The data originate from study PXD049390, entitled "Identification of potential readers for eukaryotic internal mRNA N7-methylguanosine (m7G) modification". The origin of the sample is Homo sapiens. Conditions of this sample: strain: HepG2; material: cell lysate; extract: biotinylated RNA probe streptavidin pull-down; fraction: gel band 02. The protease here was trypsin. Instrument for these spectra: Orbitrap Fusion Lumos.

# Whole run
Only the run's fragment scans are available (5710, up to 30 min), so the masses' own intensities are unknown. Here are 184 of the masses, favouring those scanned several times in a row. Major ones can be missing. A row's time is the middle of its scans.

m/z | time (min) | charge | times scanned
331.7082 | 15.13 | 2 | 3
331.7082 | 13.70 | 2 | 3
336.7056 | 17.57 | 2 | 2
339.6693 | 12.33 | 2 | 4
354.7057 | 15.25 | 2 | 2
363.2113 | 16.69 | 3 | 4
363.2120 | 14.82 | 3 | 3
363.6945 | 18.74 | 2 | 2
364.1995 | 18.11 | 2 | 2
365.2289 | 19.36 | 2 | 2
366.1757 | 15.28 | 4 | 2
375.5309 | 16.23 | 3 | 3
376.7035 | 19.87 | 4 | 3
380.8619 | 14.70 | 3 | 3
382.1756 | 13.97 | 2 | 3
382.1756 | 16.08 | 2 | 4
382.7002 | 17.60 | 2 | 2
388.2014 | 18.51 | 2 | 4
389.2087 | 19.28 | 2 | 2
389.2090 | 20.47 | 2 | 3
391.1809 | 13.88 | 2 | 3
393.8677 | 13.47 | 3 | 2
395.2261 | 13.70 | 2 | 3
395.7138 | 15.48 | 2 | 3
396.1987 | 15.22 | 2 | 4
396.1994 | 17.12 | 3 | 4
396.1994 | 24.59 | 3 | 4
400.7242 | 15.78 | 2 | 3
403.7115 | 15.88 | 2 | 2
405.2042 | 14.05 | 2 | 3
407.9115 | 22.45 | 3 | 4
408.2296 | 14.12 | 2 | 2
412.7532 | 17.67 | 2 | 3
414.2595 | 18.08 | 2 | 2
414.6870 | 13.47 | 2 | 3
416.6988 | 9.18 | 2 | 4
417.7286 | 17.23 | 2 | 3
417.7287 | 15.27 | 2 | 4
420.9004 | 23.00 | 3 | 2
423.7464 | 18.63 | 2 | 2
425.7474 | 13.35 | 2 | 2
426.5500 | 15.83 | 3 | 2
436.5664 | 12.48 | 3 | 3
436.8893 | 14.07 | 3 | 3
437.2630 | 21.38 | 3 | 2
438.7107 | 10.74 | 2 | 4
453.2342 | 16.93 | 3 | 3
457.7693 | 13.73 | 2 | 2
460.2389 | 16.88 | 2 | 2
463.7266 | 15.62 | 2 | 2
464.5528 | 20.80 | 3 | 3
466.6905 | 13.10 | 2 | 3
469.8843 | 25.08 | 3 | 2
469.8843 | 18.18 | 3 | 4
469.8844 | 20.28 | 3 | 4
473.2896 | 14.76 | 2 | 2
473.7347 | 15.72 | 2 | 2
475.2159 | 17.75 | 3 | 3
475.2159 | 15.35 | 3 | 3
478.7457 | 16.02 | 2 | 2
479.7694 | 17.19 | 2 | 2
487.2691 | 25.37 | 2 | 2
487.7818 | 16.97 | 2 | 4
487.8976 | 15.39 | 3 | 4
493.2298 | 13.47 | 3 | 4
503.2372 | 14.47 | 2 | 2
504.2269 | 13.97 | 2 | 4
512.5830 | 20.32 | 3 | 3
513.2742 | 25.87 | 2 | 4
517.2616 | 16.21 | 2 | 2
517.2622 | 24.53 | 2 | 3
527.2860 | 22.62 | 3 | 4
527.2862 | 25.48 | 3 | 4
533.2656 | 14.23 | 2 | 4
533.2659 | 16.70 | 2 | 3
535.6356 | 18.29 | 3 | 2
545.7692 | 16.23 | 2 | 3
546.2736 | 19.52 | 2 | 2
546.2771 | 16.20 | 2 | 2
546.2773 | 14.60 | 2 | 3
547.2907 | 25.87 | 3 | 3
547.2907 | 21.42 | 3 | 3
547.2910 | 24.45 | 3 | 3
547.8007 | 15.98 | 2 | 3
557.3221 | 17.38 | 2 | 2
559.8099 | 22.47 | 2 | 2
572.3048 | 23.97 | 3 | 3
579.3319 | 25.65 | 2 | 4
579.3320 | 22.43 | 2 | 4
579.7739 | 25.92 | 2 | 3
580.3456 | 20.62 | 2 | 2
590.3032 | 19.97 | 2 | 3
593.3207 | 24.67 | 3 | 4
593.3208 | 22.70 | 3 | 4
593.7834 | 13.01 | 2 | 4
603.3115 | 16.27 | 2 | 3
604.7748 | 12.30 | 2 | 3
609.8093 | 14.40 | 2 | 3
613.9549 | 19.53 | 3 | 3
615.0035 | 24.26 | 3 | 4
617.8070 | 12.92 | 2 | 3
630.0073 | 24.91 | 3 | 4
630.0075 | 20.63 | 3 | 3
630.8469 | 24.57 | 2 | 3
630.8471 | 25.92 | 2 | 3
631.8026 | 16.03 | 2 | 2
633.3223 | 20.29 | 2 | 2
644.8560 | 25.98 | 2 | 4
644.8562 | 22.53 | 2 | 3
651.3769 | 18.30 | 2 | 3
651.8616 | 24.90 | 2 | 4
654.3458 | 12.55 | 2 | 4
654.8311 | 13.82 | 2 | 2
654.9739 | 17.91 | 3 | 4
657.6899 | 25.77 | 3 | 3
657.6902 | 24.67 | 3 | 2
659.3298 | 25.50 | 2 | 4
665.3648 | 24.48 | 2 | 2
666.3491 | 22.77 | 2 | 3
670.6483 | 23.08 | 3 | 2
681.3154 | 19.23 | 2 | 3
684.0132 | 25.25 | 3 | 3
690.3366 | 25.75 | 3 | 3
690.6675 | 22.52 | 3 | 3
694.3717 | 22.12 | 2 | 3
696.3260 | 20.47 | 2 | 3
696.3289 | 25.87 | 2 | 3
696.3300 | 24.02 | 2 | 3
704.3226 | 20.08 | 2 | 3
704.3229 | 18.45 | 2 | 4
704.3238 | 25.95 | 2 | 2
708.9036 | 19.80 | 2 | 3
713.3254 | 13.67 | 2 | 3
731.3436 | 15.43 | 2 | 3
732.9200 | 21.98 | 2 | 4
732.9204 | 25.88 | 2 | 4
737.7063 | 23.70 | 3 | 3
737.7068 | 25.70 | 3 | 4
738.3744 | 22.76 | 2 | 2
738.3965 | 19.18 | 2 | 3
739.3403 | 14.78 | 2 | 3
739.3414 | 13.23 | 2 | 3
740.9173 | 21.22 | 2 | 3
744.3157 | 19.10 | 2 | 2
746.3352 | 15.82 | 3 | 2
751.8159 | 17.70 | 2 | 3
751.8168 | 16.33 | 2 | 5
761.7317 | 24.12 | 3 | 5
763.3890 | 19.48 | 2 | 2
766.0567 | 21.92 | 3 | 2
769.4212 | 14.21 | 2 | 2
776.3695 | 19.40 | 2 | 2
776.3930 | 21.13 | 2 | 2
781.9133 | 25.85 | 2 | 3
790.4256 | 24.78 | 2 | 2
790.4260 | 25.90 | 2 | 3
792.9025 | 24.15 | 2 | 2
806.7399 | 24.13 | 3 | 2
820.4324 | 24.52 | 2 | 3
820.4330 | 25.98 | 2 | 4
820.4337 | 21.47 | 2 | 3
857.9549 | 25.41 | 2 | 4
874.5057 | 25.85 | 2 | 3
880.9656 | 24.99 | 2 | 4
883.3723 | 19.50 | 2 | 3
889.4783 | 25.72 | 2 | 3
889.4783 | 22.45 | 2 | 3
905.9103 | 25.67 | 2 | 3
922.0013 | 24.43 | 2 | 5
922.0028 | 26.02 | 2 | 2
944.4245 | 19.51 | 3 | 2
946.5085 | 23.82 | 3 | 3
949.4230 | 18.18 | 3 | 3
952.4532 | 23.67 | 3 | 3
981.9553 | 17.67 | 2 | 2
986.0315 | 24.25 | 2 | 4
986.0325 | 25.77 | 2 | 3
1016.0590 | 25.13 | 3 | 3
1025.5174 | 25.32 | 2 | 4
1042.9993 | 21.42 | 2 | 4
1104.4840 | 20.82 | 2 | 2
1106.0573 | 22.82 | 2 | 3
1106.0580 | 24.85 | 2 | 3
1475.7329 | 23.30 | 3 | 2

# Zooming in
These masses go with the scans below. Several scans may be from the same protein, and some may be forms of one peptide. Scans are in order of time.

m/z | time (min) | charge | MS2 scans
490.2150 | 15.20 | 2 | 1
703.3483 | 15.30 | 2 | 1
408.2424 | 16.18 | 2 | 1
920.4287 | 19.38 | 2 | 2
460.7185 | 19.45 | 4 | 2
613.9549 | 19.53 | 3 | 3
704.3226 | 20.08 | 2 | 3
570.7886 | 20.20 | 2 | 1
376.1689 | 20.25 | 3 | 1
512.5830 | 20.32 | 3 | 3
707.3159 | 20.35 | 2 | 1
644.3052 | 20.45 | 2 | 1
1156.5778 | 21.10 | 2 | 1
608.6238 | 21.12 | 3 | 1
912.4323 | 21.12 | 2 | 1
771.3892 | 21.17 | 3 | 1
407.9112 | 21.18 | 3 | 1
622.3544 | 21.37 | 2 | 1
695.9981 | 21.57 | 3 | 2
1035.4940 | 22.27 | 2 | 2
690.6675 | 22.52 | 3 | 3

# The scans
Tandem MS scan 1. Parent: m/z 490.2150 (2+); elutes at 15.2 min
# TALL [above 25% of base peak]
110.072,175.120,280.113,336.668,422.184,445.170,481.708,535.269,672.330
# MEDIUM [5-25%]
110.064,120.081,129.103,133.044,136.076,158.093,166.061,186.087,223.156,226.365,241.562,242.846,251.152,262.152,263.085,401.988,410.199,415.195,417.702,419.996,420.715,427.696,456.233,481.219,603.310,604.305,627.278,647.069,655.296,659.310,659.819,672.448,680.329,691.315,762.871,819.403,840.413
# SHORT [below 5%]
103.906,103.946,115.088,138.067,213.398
Shortlist:
1) C[Carbamidomethyl]FHLC[Carbamidomethyl]SR (prob. 99%)
Protein: ATP-dependent RNA helicase A (DHX9, Q08211)
Interpreted peaks: 110.072 = Imm-H, 120.081 = Imm-F, 133.044 = a1, 158.093 = y1-NH3, 175.120 = y1, 223.156 = internal HL-CO, 251.152 = internal HL, 262.152 = y2, 280.113 = a2, 336.668 = y5 2+, 410.199 = y6 2+, 422.184 = y3, 445.170 = b3, 481.708 = precursor-NH3 2+, 535.269 = y4, 655.296 = y5-NH3, 672.330 = y5, 819.403 = y6

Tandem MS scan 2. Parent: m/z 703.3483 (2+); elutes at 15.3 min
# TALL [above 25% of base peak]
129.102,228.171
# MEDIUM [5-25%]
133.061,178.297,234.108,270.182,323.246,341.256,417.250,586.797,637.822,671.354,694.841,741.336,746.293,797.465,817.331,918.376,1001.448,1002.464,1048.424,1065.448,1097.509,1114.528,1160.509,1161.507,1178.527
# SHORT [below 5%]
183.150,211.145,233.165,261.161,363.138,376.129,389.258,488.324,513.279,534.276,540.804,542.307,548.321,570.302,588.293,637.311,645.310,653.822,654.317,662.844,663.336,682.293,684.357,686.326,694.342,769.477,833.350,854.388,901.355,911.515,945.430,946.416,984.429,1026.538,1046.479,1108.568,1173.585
Shortlist:
1) VKLFTAHNNM[Oxidation]TN (prob. 99%)
Protein: ATP-dependent RNA helicase A (DHX9, Q08211)
Interpreted peaks: 133.061 = y1, 211.145 = b2-NH3, 228.171 = b2, 233.165 = internal LF-CO, 234.108 = y2, 261.161 = internal LF, 323.246 = b3-H2O, 341.256 = b3, 363.138 = y3-H2O, 376.129 = internal NNM[Oxidation], 389.258 = internal KLF, 488.324 = b4, 513.279 = b9 2+, 586.797 = b10 2+, 637.311 = b11 2+, 645.310 = y11-NH3 2+, 653.822 = y11 2+, 671.354 = precursor-CH4SO 2+, 682.293 = y6-CH4SO, 694.342 = precursor-H2O 2+, 694.841 = precursor-NH3 2+, 746.293 = y6, 769.477 = a7, 797.465 = b7, 817.331 = y7, 901.355 = y8-NH3, 911.515 = b8, 918.376 = y8, 1001.448 = y9-CH4SO, 1048.424 = y9-NH3, 1065.448 = y9, 1114.528 = y10-CH4SO, 1160.509 = y10-H2O, 1161.507 = y10-NH3, 1178.527 = y10

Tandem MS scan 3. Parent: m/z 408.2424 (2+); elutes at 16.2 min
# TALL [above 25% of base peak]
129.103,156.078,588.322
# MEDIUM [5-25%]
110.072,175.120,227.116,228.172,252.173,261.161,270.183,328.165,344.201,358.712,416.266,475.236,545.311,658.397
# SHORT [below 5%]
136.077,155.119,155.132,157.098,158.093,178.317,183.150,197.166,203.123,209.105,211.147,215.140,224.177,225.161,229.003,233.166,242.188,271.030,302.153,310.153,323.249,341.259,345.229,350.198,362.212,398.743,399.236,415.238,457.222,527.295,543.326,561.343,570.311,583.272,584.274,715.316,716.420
Relative to scan 2, the neutral mass is about 590.21 Da lighter. Shared peaks include scan 2's b2 and b3. Moved by the same mass: scan 2's y6 to 156.078 (y1 here), y7 to 227.116 (y2 here), y8 to 328.165 (y3 here), y9 to 475.236 (y4 here), y10 to 588.322 (y5 here).
Shortlist:
1) VKLFTAH (prob. 99%)
Protein: ATP-dependent RNA helicase A (DHX9, Q08211)
Interpreted peaks: 110.072 = Imm-H, 156.078 = y1, 209.105 = y2-H2O, 211.147 = b2-NH3, 227.116 = y2, 228.172 = b2, 233.166 = internal LF-CO, 242.188 = internal KL, 261.161 = internal LF, 310.153 = y3-H2O, 323.249 = b3-H2O, 328.165 = y3, 341.259 = b3, 344.201 = internal LFT-H2O, 350.198 = y6-NH3 2+, 358.712 = y6 2+, 362.212 = internal LFT, 399.236 = precursor-H2O 2+, 457.222 = y4-H2O, 475.236 = y4, 570.311 = y5-H2O, 588.322 = y5, 716.420 = y6

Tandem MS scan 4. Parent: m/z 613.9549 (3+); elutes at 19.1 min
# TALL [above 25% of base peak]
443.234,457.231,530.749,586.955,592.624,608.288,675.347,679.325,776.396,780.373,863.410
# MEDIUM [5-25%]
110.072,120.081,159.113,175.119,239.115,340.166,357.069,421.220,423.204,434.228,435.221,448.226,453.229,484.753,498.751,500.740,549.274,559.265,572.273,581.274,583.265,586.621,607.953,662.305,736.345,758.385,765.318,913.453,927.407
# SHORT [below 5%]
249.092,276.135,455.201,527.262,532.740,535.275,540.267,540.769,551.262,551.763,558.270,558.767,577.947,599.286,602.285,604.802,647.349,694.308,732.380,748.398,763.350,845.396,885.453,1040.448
Shortlist:
1) FERLETHM[Oxidation]TPEMFR (prob. 99%)
Protein: ATP-dependent RNA helicase A (DHX9, Q08211)
Interpreted peaks: 110.072 = Imm-H, 120.081 = Imm-F, 175.119 = y1, 239.115 = internal TH, 249.092 = internal M[Oxidation]T, 340.166 = y5 2+, 435.221 = y3-H2O, 448.226 = b7-H2O 2+, 453.229 = y3, 455.201 = y7-H2O 2+, 457.231 = b7 2+, 500.740 = y8-CH4SO 2+, 530.749 = b8 2+, 532.740 = y8 2+, 551.262 = y9-CH4SO 2+, 551.763 = y9-CH4SO 2+ 13C, 572.273 = b9-H2O 2+, 581.274 = b9 2+, 583.265 = y9 2+, 592.624 = precursor-CH4SO 3+, 607.953 = precursor-H2O 3+, 608.288 = precursor-H2O 3+ 13C, 647.349 = a5, 675.347 = b5, 679.325 = y5, 748.398 = a6, 758.385 = b6-H2O, 763.350 = y6-NH3, 776.396 = b6, 780.373 = y6, 863.410 = y7-CH4SO, 913.453 = b7, 927.407 = y7

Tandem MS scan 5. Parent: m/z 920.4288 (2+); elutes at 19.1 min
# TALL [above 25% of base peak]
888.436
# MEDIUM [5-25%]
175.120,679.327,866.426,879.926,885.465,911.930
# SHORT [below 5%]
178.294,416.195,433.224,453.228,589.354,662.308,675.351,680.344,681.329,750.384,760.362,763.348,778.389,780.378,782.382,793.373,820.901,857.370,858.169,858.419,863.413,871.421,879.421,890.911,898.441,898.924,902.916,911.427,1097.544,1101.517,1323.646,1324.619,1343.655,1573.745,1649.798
Same neutral mass as scan 4, at another charge and at about the same time. Shared peaks include that scan's b5, y1, y3, y5 and y6.
Shortlist:
1) FERLETHM[Oxidation]TPEMFR (prob. 98%)
Protein: ATP-dependent RNA helicase A (DHX9, Q08211)
Interpreted peaks: 175.120 = y1, 416.195 = b3-NH3, 433.224 = b3, 453.228 = y3, 662.308 = y5-NH3, 675.351 = b5, 679.327 = y5, 750.384 = y12-CH4SO 2+, 763.348 = y6-NH3, 780.378 = y6, 782.382 = y12 2+, 863.413 = y7-CH4SO, 888.436 = precursor-CH4SO 2+, 911.427 = precursor-H2O 2+, 911.930 = precursor-NH3 2+, 1097.544 = b9-CH4SO, 1101.517 = y9-CH4SO, 1323.646 = b11-CH4SO, 1343.655 = y11-CH4SO

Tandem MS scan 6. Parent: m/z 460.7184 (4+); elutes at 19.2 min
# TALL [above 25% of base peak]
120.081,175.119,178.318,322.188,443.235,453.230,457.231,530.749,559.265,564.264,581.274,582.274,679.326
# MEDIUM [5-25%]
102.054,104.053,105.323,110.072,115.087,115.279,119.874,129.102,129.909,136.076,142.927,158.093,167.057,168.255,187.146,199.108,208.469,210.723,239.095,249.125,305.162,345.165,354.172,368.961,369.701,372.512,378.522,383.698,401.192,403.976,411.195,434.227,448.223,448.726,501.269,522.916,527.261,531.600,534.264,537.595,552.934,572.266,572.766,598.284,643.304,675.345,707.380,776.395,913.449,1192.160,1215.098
The same neutral mass as scan 5, in a different charge state and at about the same time. Shared peaks include scan 5's b5, y1, y3 and y5.
Shortlist:
1) FERLETHM[Oxidation]TPEMFR (prob. 99%)
Protein: ATP-dependent RNA helicase A (DHX9, Q08211)
Interpreted peaks: 102.054 = Imm-E, 104.053 = Imm-M, 110.072 = Imm-H, 120.081 = Imm-F, 158.093 = y1-NH3, 175.119 = y1, 199.108 = internal TP, 249.125 = a2, 305.162 = y2-NH3, 322.188 = y2, 354.172 = b8 3+, 448.223 = b7-H2O 2+, 453.230 = y3, 457.231 = b7 2+, 530.749 = b8 2+, 564.264 = y4-H2O, 572.266 = b9-H2O 2+, 572.766 = b9-NH3 2+, 581.274 = b9 2+, 582.274 = y4, 675.345 = b5, 679.326 = y5, 776.395 = b6, 913.449 = b7

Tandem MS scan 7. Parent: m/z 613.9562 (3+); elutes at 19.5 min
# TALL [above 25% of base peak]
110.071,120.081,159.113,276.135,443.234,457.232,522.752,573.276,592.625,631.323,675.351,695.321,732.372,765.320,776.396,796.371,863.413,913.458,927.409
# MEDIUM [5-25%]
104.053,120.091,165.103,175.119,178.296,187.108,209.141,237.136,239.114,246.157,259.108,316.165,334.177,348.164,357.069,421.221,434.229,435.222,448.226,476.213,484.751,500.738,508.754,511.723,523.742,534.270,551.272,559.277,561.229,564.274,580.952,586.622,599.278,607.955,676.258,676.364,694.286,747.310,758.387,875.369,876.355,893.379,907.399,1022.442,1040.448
Same neutral mass as scan 6, in a different charge state and at about the same time. A modification may sit on another residue here, which would move the fragments between the two sites. Shared peaks include scan 6's b5, b6, b7, b7 2+ and y1.
Shortlist:
1) FERLETHMTPEM[Oxidation]FR (prob. 90%)
Protein: ATP-dependent RNA helicase A (DHX9, Q08211)
Interpreted peaks: 104.053 = Imm-M, 110.071 = Imm-H, 120.081 = Imm-F, 175.119 = y1, 239.114 = internal TH, 259.108 = b2-H2O, 316.165 = y5-CH4SO 2+, 348.164 = y5 2+, 448.226 = b7-H2O 2+, 457.232 = b7 2+, 522.752 = b8 2+, 534.270 = y4-CH4SO, 564.274 = b9-H2O 2+, 573.276 = b9 2+, 592.625 = precursor-CH4SO 3+, 607.955 = precursor-H2O 3+, 631.323 = y5-CH4SO, 675.351 = b5, 695.321 = y5, 732.372 = y6-CH4SO, 758.387 = b6-H2O, 776.396 = b6, 796.371 = y6, 863.413 = y7-CH4SO, 913.458 = b7, 927.409 = y7

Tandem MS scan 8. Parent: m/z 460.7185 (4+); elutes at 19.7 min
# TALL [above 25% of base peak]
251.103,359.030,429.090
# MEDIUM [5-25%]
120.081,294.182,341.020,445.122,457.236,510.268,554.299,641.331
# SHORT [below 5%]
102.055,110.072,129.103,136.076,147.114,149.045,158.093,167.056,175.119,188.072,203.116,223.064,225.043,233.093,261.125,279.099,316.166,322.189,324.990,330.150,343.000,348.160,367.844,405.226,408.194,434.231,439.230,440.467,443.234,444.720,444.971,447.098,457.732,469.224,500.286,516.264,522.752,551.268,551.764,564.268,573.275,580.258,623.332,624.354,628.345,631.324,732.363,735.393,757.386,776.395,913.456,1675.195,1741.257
Same precursor as scan 6. A modification may sit on another residue here, which would move the fragments between the two sites. Shared peaks include scan 6's b6, b7, y1 and y2.
Shortlist:
1) FERLETHMTPEM[Oxidation]FR (prob. 90%)
Protein: ATP-dependent RNA helicase A (DHX9, Q08211)
Interpreted peaks: 102.055 = Imm-E, 110.072 = Imm-H, 120.081 = Imm-F, 158.093 = y1-NH3, 175.119 = y1, 316.166 = y5-CH4SO 2+, 322.189 = y2, 348.160 = y5 2+, 405.226 = a3, 444.720 = precursor-CH4SO 4+, 444.971 = precursor-CH4SO 4+ 13C, 469.224 = y3, 522.752 = b8 2+, 564.268 = b9-H2O 2+, 573.275 = b9 2+, 580.258 = y4-H2O, 631.324 = y5-CH4SO, 776.395 = b6, 913.456 = b7

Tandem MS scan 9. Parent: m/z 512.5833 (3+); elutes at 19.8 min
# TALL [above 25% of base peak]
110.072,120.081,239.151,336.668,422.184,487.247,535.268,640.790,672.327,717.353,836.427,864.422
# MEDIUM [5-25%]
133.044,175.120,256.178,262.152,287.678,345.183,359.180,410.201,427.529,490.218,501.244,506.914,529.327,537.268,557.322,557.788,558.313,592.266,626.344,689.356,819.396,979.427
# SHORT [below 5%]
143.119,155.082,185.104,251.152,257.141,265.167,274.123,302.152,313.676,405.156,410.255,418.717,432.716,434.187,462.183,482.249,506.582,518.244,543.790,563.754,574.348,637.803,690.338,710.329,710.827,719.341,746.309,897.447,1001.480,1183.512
Against scan 1, the neutral mass is about 556.31 Da heavier. Shared peaks include scan 1's y1, y2, y3, y4, y5, y5 2+, y6 and y6 2+. Moved by the same mass: scan 1's b3 to 1001.480 (b8 here).
Shortlist:
1) VRPGFC[Carbamidomethyl]FHLC[Carbamidomethyl]SR (prob. 99%)
Protein: ATP-dependent RNA helicase A (DHX9, Q08211)
Interpreted peaks: 110.072 = Imm-H, 120.081 = Imm-F, 133.044 = Imm-C(cam), 155.082 = internal PG, 175.120 = y1, 239.151 = b2-NH3, 251.152 = internal HL, 256.178 = b2, 262.152 = y2, 274.123 = internal LC[Carbamidomethyl], 302.152 = internal PGF, 336.668 = y5 2+, 359.180 = b6 2+, 405.156 = y3-NH3, 410.201 = y6 2+, 410.255 = b4, 422.184 = y3, 427.529 = y10 3+, 432.716 = b7 2+, 462.183 = internal PGFC[Carbamidomethyl], 490.218 = y7 2+, 501.244 = b8 2+, 506.582 = precursor-H2O 3+, 506.914 = precursor-NH3 3+, 518.244 = y4-NH3, 529.327 = a5, 535.268 = y4, 557.322 = b5, 557.788 = b9 2+, 563.754 = y8 2+, 592.266 = y9 2+, 637.803 = b10 2+, 640.790 = y10 2+, 672.327 = y5, 689.356 = a6, 710.329 = y11-NH3 2+, 710.827 = y11-NH3 2+ 13C, 717.353 = b6, 746.309 = internal PGFC[Carbamidomethyl]FH, 819.396 = y6, 836.427 = a7, 864.422 = b7, 979.427 = y7, 1001.480 = b8, 1183.512 = y9

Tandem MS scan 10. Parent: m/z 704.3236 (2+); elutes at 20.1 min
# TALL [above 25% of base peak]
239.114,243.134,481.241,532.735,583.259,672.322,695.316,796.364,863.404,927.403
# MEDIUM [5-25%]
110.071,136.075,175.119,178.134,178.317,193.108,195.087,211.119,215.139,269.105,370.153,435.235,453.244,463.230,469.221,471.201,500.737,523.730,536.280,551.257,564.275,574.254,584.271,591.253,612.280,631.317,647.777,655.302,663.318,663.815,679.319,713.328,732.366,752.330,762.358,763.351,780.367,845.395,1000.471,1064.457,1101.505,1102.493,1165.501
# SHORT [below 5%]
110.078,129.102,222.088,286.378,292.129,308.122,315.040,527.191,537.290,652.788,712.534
Relative to scan 4, this peptide measures about 432.21 Da lighter. The peaks in common include that scan's y1, y7, y8 2+ and y9 2+. Moved by the same mass: scan 4's b5 to 243.134 (b2 here), b7 to 481.241 (b4 here).
Shortlist:
1) LETHMTPEM[Oxidation]FR (prob. 99%)
Protein: ATP-dependent RNA helicase A (DHX9, Q08211)
Interpreted peaks: 110.071 = Imm-H, 175.119 = y1, 211.119 = internal TH-CO, 215.139 = a2, 239.114 = internal TH, 243.134 = b2, 269.105 = internal HM, 370.153 = internal THM, 453.244 = a4, 463.230 = b4-H2O, 469.221 = y3, 471.201 = internal THMT, 481.241 = b4, 500.737 = y8-CH4SO 2+, 523.730 = y8-H2O 2+, 532.735 = y8 2+, 551.257 = y9-CH4SO 2+, 574.254 = y9-H2O 2+, 583.259 = y9 2+, 612.280 = b5, 631.317 = y5-CH4SO, 647.777 = y10 2+, 672.322 = precursor-CH4SO 2+, 695.316 = y5, 713.328 = b6, 732.366 = y6-CH4SO, 796.364 = y6, 863.404 = y7-CH4SO, 927.403 = y7, 1000.471 = y8-CH4SO, 1064.457 = y8, 1101.505 = y9-CH4SO, 1165.501 = y9

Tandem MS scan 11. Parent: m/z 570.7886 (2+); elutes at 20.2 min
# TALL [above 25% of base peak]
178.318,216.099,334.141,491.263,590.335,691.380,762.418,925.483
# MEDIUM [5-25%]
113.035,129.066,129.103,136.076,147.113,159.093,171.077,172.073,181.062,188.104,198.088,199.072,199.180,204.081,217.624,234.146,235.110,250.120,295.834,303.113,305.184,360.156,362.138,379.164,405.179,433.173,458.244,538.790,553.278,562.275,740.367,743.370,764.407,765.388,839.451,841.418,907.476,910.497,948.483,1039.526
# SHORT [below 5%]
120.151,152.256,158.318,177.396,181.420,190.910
Shortlist:
1) TNYATVWASK (prob. 99%)
Protein: ATP-dependent RNA helicase A (DHX9, Q08211)
Interpreted peaks: 129.103 = y1-H2O, 136.076 = Imm-Y, 147.113 = y1, 159.093 = Imm-W, 188.104 = a2, 198.088 = b2-H2O, 199.072 = b2-NH3, 216.099 = b2, 234.146 = y2, 235.110 = internal YA, 305.184 = y3, 362.138 = b3-NH3, 379.164 = b3, 433.173 = b4-NH3, 458.244 = internal ATVW, 491.263 = y4, 562.275 = precursor-NH3 2+, 590.335 = y5, 691.380 = y6, 762.418 = y7, 907.476 = y8-H2O, 925.483 = y8, 1039.526 = y9

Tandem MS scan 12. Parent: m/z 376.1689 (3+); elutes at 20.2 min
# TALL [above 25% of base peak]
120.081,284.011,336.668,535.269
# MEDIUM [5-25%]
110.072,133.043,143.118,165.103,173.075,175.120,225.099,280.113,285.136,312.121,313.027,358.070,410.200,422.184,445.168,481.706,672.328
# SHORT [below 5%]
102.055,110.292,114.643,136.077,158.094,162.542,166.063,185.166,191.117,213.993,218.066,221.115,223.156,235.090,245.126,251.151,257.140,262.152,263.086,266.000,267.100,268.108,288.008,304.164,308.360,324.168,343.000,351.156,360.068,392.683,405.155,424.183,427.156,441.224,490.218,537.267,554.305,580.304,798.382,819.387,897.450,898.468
Against scan 1, the neutral mass is about 147.07 Da heavier. Recurring here: that scan's y1, y2, y3, y4, y5, y5 2+ and y6 2+.
Shortlist:
1) FC[Carbamidomethyl]FHLC[Carbamidomethyl]SR (prob. 99%)
Protein: ATP-dependent RNA helicase A (DHX9, Q08211)
Interpreted peaks: 110.072 = Imm-H, 120.081 = Imm-F, 133.043 = Imm-C(cam), 158.094 = y1-NH3, 175.120 = y1, 223.156 = internal HL-CO, 245.126 = y2-NH3, 251.151 = internal HL, 257.140 = internal FH-CO, 262.152 = y2, 280.113 = a2, 285.136 = internal FH, 336.668 = y5 2+, 405.155 = y3-NH3, 410.200 = y6 2+, 422.184 = y3, 445.168 = internal C[Carbamidomethyl]FH, 481.706 = y7-NH3 2+, 490.218 = y7 2+, 535.269 = y4, 672.328 = y5

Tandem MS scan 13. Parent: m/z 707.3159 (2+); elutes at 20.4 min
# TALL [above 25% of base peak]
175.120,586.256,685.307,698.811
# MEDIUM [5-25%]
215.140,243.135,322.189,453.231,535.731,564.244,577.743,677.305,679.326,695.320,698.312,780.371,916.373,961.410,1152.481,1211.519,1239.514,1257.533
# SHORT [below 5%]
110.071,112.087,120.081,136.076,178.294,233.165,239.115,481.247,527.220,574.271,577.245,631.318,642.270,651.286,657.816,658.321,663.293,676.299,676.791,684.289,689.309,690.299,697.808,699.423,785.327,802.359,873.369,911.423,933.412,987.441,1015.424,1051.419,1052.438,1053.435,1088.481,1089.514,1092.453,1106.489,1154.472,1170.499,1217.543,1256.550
Against scan 10, the neutral mass is about 5.98 Da heavier. Recurring here: scan 10's b2, b4 and y1. Moved by the same mass, divided by the ion's charge: that scan's y6 to 802.359, y8 2+ to 535.731, y9 2+ to 586.256.
Shortlist:
1) LETHMTPEMFR with a sodium ion in place of a proton (+21.982 Da) (unlocalised) (prob. 90%)
Protein: ATP-dependent RNA helicase A (DHX9, Q08211)
Interpreted peaks: 110.071 = Imm-H, 112.087 = Imm-R-NH3, 120.081 = Imm-F, 175.120 = y1, 215.140 = a2, 239.115 = internal TH, 243.135 = b2, 322.189 = y2, 453.231 = y3, 481.247 = b4, 527.220 = y8-NH3 2+, 535.731 = y8 2+, 577.245 = y9-H2O 2+, 577.743 = y9-NH3 2+, 586.256 = y9 2+, 642.270 = y10-NH3 2+, 695.320 = b6-H2O, 698.312 = precursor-H2O 2+, 698.811 = precursor-NH3 2+, 785.327 = y6-NH3, 802.359 = y6, 916.373 = y7-NH3, 933.412 = a8, 961.410 = b8, 1052.438 = y8-H2O, 1053.435 = y8-NH3, 1092.453 = b9, 1154.472 = y9-NH3, 1211.519 = a10, 1239.514 = b10

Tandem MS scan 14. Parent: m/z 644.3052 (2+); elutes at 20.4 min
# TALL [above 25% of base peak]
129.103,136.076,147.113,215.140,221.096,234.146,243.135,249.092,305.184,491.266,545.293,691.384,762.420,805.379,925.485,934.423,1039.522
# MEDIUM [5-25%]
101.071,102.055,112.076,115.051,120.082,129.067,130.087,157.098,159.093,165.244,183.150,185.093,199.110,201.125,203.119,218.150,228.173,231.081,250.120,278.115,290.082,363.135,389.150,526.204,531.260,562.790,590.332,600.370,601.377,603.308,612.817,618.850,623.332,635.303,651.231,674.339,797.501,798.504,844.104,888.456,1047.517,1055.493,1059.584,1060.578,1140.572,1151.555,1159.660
Compared with scan 11, this peptide measures about 147.03 Da heavier. Shared peaks include that scan's y2, y3, y4, y5, y6, y7, y8 and y9. Moved by the same mass: that scan's b2 to 363.135 (b3 here), b3 to 526.204 (b4 here).
Shortlist:
1) M[Oxidation]TNYATVWASK (prob. 99%)
Protein: ATP-dependent RNA helicase A (DHX9, Q08211)
Interpreted peaks: 129.103 = y1-H2O, 130.087 = y1-NH3, 136.076 = Imm-Y, 147.113 = y1, 159.093 = Imm-W, 185.093 = b2-CH4SO, 201.125 = internal TV, 221.096 = a2, 231.081 = b2-H2O, 234.146 = y2, 249.092 = b2, 250.120 = internal NY-CO, 278.115 = internal NY, 305.184 = y3, 363.135 = b3, 491.266 = y4, 526.204 = b4, 590.332 = y5, 635.303 = precursor-H2O 2+, 691.384 = y6, 762.420 = y7, 925.485 = y8, 1039.522 = y9, 1140.572 = y10

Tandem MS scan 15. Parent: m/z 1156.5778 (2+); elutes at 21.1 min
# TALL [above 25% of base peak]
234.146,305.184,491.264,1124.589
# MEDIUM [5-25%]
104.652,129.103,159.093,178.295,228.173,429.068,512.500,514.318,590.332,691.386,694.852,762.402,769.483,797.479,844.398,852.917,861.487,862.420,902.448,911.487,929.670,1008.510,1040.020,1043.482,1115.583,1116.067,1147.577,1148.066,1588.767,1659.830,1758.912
Compared with scan 2, the neutral mass is about 906.46 Da heavier. Shared peaks include scan 2's b2 and b7. Moved by the same mass, divided by the ion's charge: scan 2's b10 2+ to 1040.020 (b18 2+ here).
Shortlist:
1) VKLFTAHNNM[Oxidation]TNYATVWASK (prob. 90%)
Protein: ATP-dependent RNA helicase A (DHX9, Q08211)
Interpreted peaks: 129.103 = y1-H2O, 159.093 = Imm-W, 228.173 = b2, 234.146 = y2, 305.184 = y3, 491.264 = y4, 590.332 = y5, 691.386 = y6, 769.483 = a7, 797.479 = b7, 852.917 = b15-H2O 2+, 862.420 = y15 2+, 902.448 = b16-H2O 2+, 1008.510 = b9-NH3, 1040.020 = b18 2+, 1124.589 = precursor-CH4SO 2+, 1147.577 = precursor-H2O 2+, 1148.066 = precursor-NH3 2+, 1588.767 = y14-CH4SO

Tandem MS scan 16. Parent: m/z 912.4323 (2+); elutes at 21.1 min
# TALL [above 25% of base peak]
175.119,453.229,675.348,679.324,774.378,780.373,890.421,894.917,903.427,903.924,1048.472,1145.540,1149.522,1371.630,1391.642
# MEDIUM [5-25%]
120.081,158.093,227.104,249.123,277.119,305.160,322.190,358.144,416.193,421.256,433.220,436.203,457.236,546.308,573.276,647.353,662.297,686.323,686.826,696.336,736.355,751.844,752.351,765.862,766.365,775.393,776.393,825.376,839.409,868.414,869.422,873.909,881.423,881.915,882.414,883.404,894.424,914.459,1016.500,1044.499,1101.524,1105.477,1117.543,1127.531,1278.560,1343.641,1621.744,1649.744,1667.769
Relative to scan 4, this peptide measures about 15.99 Da lighter. The peaks in common include scan 4's b5, b6, b7 2+, y1, y3, y5 and y6. Moved by the same mass, divided by the ion's charge: scan 4's b9 2+ to 573.276.
Shortlist:
1) FERLETHMTPEMFR (prob. 99%)
Protein: ATP-dependent RNA helicase A (DHX9, Q08211)
Interpreted peaks: 120.081 = Imm-F, 158.093 = y1-NH3, 175.119 = y1, 227.104 = internal PE, 249.123 = a2, 277.119 = b2, 305.160 = y2-NH3, 322.190 = y2, 358.144 = internal PEM, 416.193 = b3-NH3, 433.220 = b3, 436.203 = y3-NH3, 453.229 = y3, 457.236 = b7 2+, 546.308 = b4, 573.276 = b9 2+, 647.353 = a5, 662.297 = y5-NH3, 675.348 = b5, 679.324 = y5, 686.323 = b11 2+, 686.826 = b11 2+ 13C, 696.336 = y11 2+, 751.844 = b12 2+, 752.351 = b12 2+ 13C, 765.862 = y12-NH3 2+, 766.365 = y12-NH3 2+ 13C, 774.378 = y12 2+, 776.393 = b6, 780.373 = y6, 825.376 = b13 2+, 903.427 = precursor-H2O 2+, 903.924 = precursor-NH3 2+, 1016.500 = a8, 1044.499 = b8, 1048.472 = y8, 1117.543 = a9, 1127.531 = b9-H2O, 1145.540 = b9, 1149.522 = y9, 1278.560 = y10, 1343.641 = a11, 1371.630 = b11, 1391.642 = y11, 1621.744 = a13, 1649.744 = b13

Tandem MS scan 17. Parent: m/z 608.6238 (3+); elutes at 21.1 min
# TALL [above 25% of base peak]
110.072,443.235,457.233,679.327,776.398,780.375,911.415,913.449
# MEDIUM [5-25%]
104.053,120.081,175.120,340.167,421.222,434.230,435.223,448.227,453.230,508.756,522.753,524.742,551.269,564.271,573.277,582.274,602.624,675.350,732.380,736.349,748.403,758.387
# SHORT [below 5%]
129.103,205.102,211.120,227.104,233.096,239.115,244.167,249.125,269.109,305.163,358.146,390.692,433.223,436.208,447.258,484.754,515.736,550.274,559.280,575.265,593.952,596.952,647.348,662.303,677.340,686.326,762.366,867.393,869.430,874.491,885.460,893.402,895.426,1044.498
The same neutral mass as scan 16, in a different charge state and at about the same time. Shared peaks include that scan's b7 2+, b8, b9 2+, b11 2+, y1, y3, y5 and y6.
Shortlist:
1) FERLETHMTPEMFR (prob. 99%)
Protein: ATP-dependent RNA helicase A (DHX9, Q08211)
Interpreted peaks: 104.053 = Imm-M, 110.072 = Imm-H, 120.081 = Imm-F, 175.120 = y1, 205.102 = internal MT-CO, 211.120 = internal TH-CO, 227.104 = internal PE, 233.096 = internal MT, 239.115 = internal TH, 249.125 = a2, 269.109 = internal HM, 305.163 = y2-NH3, 340.167 = y5 2+, 358.146 = internal PEM, 390.692 = y6 2+, 433.223 = b3, 435.223 = y3-H2O, 436.208 = y3-NH3, 448.227 = b7-H2O 2+, 453.230 = y3, 457.233 = b7 2+, 515.736 = y8-H2O 2+, 522.753 = b8 2+, 524.742 = y8 2+, 573.277 = b9 2+, 575.265 = y9 2+, 582.274 = y4, 602.624 = precursor-H2O 3+, 662.303 = y5-NH3, 675.350 = b5, 679.327 = y5, 686.326 = b11 2+, 748.403 = a6, 758.387 = b6-H2O, 762.366 = y6-H2O, 776.398 = b6, 780.375 = y6, 893.402 = y7-H2O, 911.415 = y7, 1044.498 = b8

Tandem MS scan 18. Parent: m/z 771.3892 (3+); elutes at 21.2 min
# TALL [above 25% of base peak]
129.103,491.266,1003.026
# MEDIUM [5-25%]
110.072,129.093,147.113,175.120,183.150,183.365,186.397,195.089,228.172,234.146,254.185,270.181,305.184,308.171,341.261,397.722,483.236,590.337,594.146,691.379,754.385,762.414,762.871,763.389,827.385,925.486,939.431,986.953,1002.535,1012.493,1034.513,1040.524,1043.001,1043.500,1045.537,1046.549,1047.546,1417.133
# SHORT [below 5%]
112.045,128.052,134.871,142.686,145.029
The same neutral mass as scan 15, in a different charge state and at about the same time. Recurring here: scan 15's b2, y2, y3, y4, y5 and y6.
Shortlist:
1) VKLFTAHNNM[Oxidation]TNYATVWASK (prob. 99%)
Protein: ATP-dependent RNA helicase A (DHX9, Q08211)
Interpreted peaks: 110.072 = Imm-H, 129.103 = y1-H2O, 147.113 = y1, 228.172 = b2, 234.146 = y2, 305.184 = y3, 341.261 = b3, 491.266 = y4, 590.337 = y5, 691.379 = y6, 762.414 = y7, 925.486 = y8, 1043.001 = y18 2+, 1043.500 = y18 2+ 13C

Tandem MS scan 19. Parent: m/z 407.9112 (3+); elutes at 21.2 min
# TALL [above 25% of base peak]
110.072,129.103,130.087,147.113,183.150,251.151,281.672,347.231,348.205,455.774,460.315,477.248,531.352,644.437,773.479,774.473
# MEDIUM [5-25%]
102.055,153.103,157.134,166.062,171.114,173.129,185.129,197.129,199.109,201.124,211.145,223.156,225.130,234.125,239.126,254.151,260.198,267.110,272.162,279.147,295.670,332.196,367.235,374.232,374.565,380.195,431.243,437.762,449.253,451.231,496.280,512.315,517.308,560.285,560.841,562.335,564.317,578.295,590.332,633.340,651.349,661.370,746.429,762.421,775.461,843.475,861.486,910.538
Shortlist:
1) TPLHEIALSIK (prob. 99%)
Protein: ATP-dependent RNA helicase A (DHX9, Q08211)
Interpreted peaks: 102.055 = Imm-E, 110.072 = Imm-H, 129.103 = y1-H2O, 130.087 = y1-NH3, 147.113 = y1, 157.134 = internal IA-CO, 171.114 = a2, 173.129 = internal LS-CO, 183.150 = internal PL-CO, 185.129 = internal IA, 199.109 = b2, 201.124 = internal LS, 211.145 = internal PL, 223.156 = internal LH-CO, 225.130 = b4 2+, 251.151 = internal LH, 254.151 = internal ALS-H2O, 260.198 = y2, 267.110 = internal HE, 272.162 = internal ALS, 347.231 = y3, 348.205 = internal PLH, 374.232 = y10 3+, 374.565 = y10 3+ 13C, 380.195 = internal LHE, 431.243 = b4-H2O, 449.253 = b4, 451.231 = internal HEIA, 455.774 = y8 2+, 460.315 = y4, 477.248 = internal PLHE, 512.315 = y9 2+, 531.352 = y5, 560.285 = b5-H2O, 560.841 = y10 2+, 578.295 = b5, 590.332 = internal PLHEI, 644.437 = y6, 661.370 = internal PLHEIA, 762.421 = b7, 773.479 = y7, 910.538 = y8

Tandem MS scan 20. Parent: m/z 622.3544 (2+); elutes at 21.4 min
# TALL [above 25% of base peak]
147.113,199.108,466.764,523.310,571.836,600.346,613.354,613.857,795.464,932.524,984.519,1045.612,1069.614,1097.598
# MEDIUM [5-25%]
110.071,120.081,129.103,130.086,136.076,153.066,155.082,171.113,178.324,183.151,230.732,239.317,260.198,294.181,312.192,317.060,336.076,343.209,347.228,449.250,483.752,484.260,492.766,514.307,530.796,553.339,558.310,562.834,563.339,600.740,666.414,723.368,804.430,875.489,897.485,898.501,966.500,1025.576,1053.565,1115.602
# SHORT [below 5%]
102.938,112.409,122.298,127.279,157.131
Shortlist: unidentified

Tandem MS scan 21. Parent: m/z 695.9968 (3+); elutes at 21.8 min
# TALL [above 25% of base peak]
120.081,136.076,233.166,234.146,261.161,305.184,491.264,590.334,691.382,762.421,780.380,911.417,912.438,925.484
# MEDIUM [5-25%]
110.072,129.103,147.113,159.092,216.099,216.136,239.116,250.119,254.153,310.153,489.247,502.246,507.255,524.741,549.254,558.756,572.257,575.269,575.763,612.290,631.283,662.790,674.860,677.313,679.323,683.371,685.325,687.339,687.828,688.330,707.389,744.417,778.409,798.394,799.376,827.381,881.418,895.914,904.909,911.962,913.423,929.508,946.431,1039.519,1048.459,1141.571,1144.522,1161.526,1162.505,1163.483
Relative to scan 15, this peptide measures about 226.17 Da lighter. Shared peaks include that scan's y2, y3, y4, y5 and y6.
Shortlist:
1) LFTAHN[Deamidated]NM[Oxidation]TNYATVWASK (prob. 65%)
2) LFTAHNN[Deamidated]M[Oxidation]TNYATVWASK (prob. 30%)
Protein: ATP-dependent RNA helicase A (DHX9, Q08211)
Interpreted peaks for the leading candidate: 110.072 = Imm-H, 120.081 = Imm-F, 129.103 = y1-H2O, 136.076 = Imm-Y, 147.113 = y1, 159.092 = Imm-W, 216.099 = internal TN, 216.136 = y2-H2O, 233.166 = a2, 234.146 = y2, 261.161 = b2, 305.184 = y3, 310.153 = internal TAH, 491.264 = y4, 572.257 = b10-H2O 2+, 590.334 = y5, 662.790 = b11 2+, 685.325 = b6, 691.382 = y6, 744.417 = y7-H2O, 762.421 = y7, 799.376 = b7, 827.381 = y14 2+, 881.418 = y16-CH4SO 2+, 904.909 = y16-NH3 2+, 913.423 = y16 2+, 925.484 = y8, 1039.519 = y9

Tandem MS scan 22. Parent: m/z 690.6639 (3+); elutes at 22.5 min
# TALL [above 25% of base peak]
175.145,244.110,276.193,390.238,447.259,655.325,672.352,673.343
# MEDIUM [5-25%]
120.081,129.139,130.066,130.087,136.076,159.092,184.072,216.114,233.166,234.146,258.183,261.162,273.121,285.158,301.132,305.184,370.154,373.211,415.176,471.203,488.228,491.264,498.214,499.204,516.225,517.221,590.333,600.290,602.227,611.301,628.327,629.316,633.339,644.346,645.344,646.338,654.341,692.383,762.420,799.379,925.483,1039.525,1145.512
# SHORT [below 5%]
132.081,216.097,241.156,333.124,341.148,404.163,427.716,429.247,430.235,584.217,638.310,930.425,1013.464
Against scan 11, this peptide measures about 929.41 Da heavier. Shared peaks include that scan's y2, y3, y4, y5, y7, y8 and y9. Moved by the same mass: that scan's b2 to 1145.512 (b10 here).
Shortlist:
1) LFTAHNN[Deamidated]MTNYATVWASK (prob. 50%)
2) LFTAHN[Deamidated]NMTNYATVWASK (prob. 45%)
Protein: ATP-dependent RNA helicase A (DHX9, Q08211)
Interpreted peaks for the leading candidate: 120.081 = Imm-F, 130.087 = y1-NH3, 136.076 = Imm-Y, 159.092 = Imm-W, 233.166 = a2, 234.146 = y2, 261.162 = b2, 305.184 = y3, 491.264 = y4, 590.333 = y5, 762.420 = y7, 799.379 = b7, 925.483 = y8, 930.425 = b8, 1013.464 = b9-H2O, 1039.525 = y9, 1145.512 = b10

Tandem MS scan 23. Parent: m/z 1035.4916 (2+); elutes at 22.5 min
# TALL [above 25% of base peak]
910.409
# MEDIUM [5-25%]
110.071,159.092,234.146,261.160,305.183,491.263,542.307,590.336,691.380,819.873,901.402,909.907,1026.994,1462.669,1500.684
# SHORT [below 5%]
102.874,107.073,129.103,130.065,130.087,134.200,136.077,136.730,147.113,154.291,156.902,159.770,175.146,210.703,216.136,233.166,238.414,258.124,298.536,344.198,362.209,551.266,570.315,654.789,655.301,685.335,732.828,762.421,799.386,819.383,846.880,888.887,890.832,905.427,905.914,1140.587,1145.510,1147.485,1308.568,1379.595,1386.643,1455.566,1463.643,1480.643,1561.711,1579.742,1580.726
Against scan 11, the neutral mass is about 929.41 Da heavier. Recurring here: scan 11's y1, y2, y3, y4, y5, y6 and y7. Moved by the same mass: that scan's b2 to 1145.510 (b10 here), b3 to 1308.568 (b11 here).
Shortlist:
1) LFTAHNN[Deamidated]MTNYATVWASK (prob. 50%)
2) LFTAHN[Deamidated]NMTNYATVWASK (prob. 45%)
Protein: ATP-dependent RNA helicase A (DHX9, Q08211)
Interpreted peaks for the leading candidate: 110.071 = Imm-H, 129.103 = y1-H2O, 130.087 = y1-NH3, 136.077 = Imm-Y, 147.113 = y1, 159.092 = Imm-W, 216.136 = y2-H2O, 233.166 = a2, 234.146 = y2, 258.124 = internal WA, 261.160 = b2, 305.183 = y3, 344.198 = b3-H2O, 362.209 = b3, 491.263 = y4, 590.336 = y5, 654.789 = b11 2+, 691.380 = y6, 762.421 = y7, 799.386 = b7, 819.383 = y14 2+, 905.427 = y16 2+, 909.907 = b16-H2O 2+, 910.409 = b16-NH3 2+, 1026.994 = precursor-NH3 2+, 1140.587 = y10, 1145.510 = b10, 1308.568 = b11, 1379.595 = b12, 1386.643 = y12, 1462.669 = b13-H2O, 1463.643 = b13-NH3, 1480.643 = b13, 1500.684 = y13, 1561.711 = b14-H2O, 1579.742 = b14

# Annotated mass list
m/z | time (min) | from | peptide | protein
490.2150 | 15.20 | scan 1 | C[Carbamidomethyl]FHLC[Carbamidomethyl]SR | DHX9
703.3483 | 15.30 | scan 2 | VKLFTAHNNM[Oxidation]TN | DHX9
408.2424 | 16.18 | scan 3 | VKLFTAH | DHX9
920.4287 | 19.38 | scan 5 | FERLETHM[Oxidation]TPEMFR | DHX9
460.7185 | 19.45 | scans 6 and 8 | FERLETHM[Oxidation]TPEMFR | DHX9
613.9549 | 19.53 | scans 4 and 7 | FERLETHM[Oxidation]TPEMFR | DHX9
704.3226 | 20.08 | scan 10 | LETHMTPEM[Oxidation]FR | DHX9
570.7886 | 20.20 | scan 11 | TNYATVWASK | DHX9
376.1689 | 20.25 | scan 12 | FC[Carbamidomethyl]FHLC[Carbamidomethyl]SR | DHX9
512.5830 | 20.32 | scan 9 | VRPGFC[Carbamidomethyl]FHLC[Carbamidomethyl]SR | DHX9
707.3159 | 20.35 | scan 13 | LETHMTPEMFR with a sodium ion in place of a proton (+21.982 Da); the site is not settled | DHX9
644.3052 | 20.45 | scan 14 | M[Oxidation]TNYATVWASK | DHX9
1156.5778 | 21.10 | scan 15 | VKLFTAHNNM[Oxidation]TNYATVWASK | DHX9
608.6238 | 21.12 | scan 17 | FERLETHMTPEMFR | DHX9
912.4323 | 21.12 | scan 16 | FERLETHMTPEMFR | DHX9
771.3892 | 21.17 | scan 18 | VKLFTAHNNM[Oxidation]TNYATVWASK | DHX9
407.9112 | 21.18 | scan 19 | TPLHEIALSIK | DHX9
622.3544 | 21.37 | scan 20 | no label | -
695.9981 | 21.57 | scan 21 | LFTAHN[Deamidated]NM[Oxidation]TNYATVWASK (site uncertain) | DHX9
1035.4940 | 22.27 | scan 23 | LFTAHNN[Deamidated]MTNYATVWASK (site uncertain) | DHX9
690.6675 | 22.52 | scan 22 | LFTAHNN[Deamidated]MTNYATVWASK (site uncertain) | DHX9

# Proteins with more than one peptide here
- Scans 1, 2, 3, 4, 5, 6, 7, 8, 9, 10, 11, 12, 13, 14, 15, 16, 17, 18, 19, 21, 22 and 23: 12 peptides of ATP-dependent RNA helicase A (DHX9, Q08211). These scans cover residues 736-755, 768-779 and 782-806 of its 1270 residues.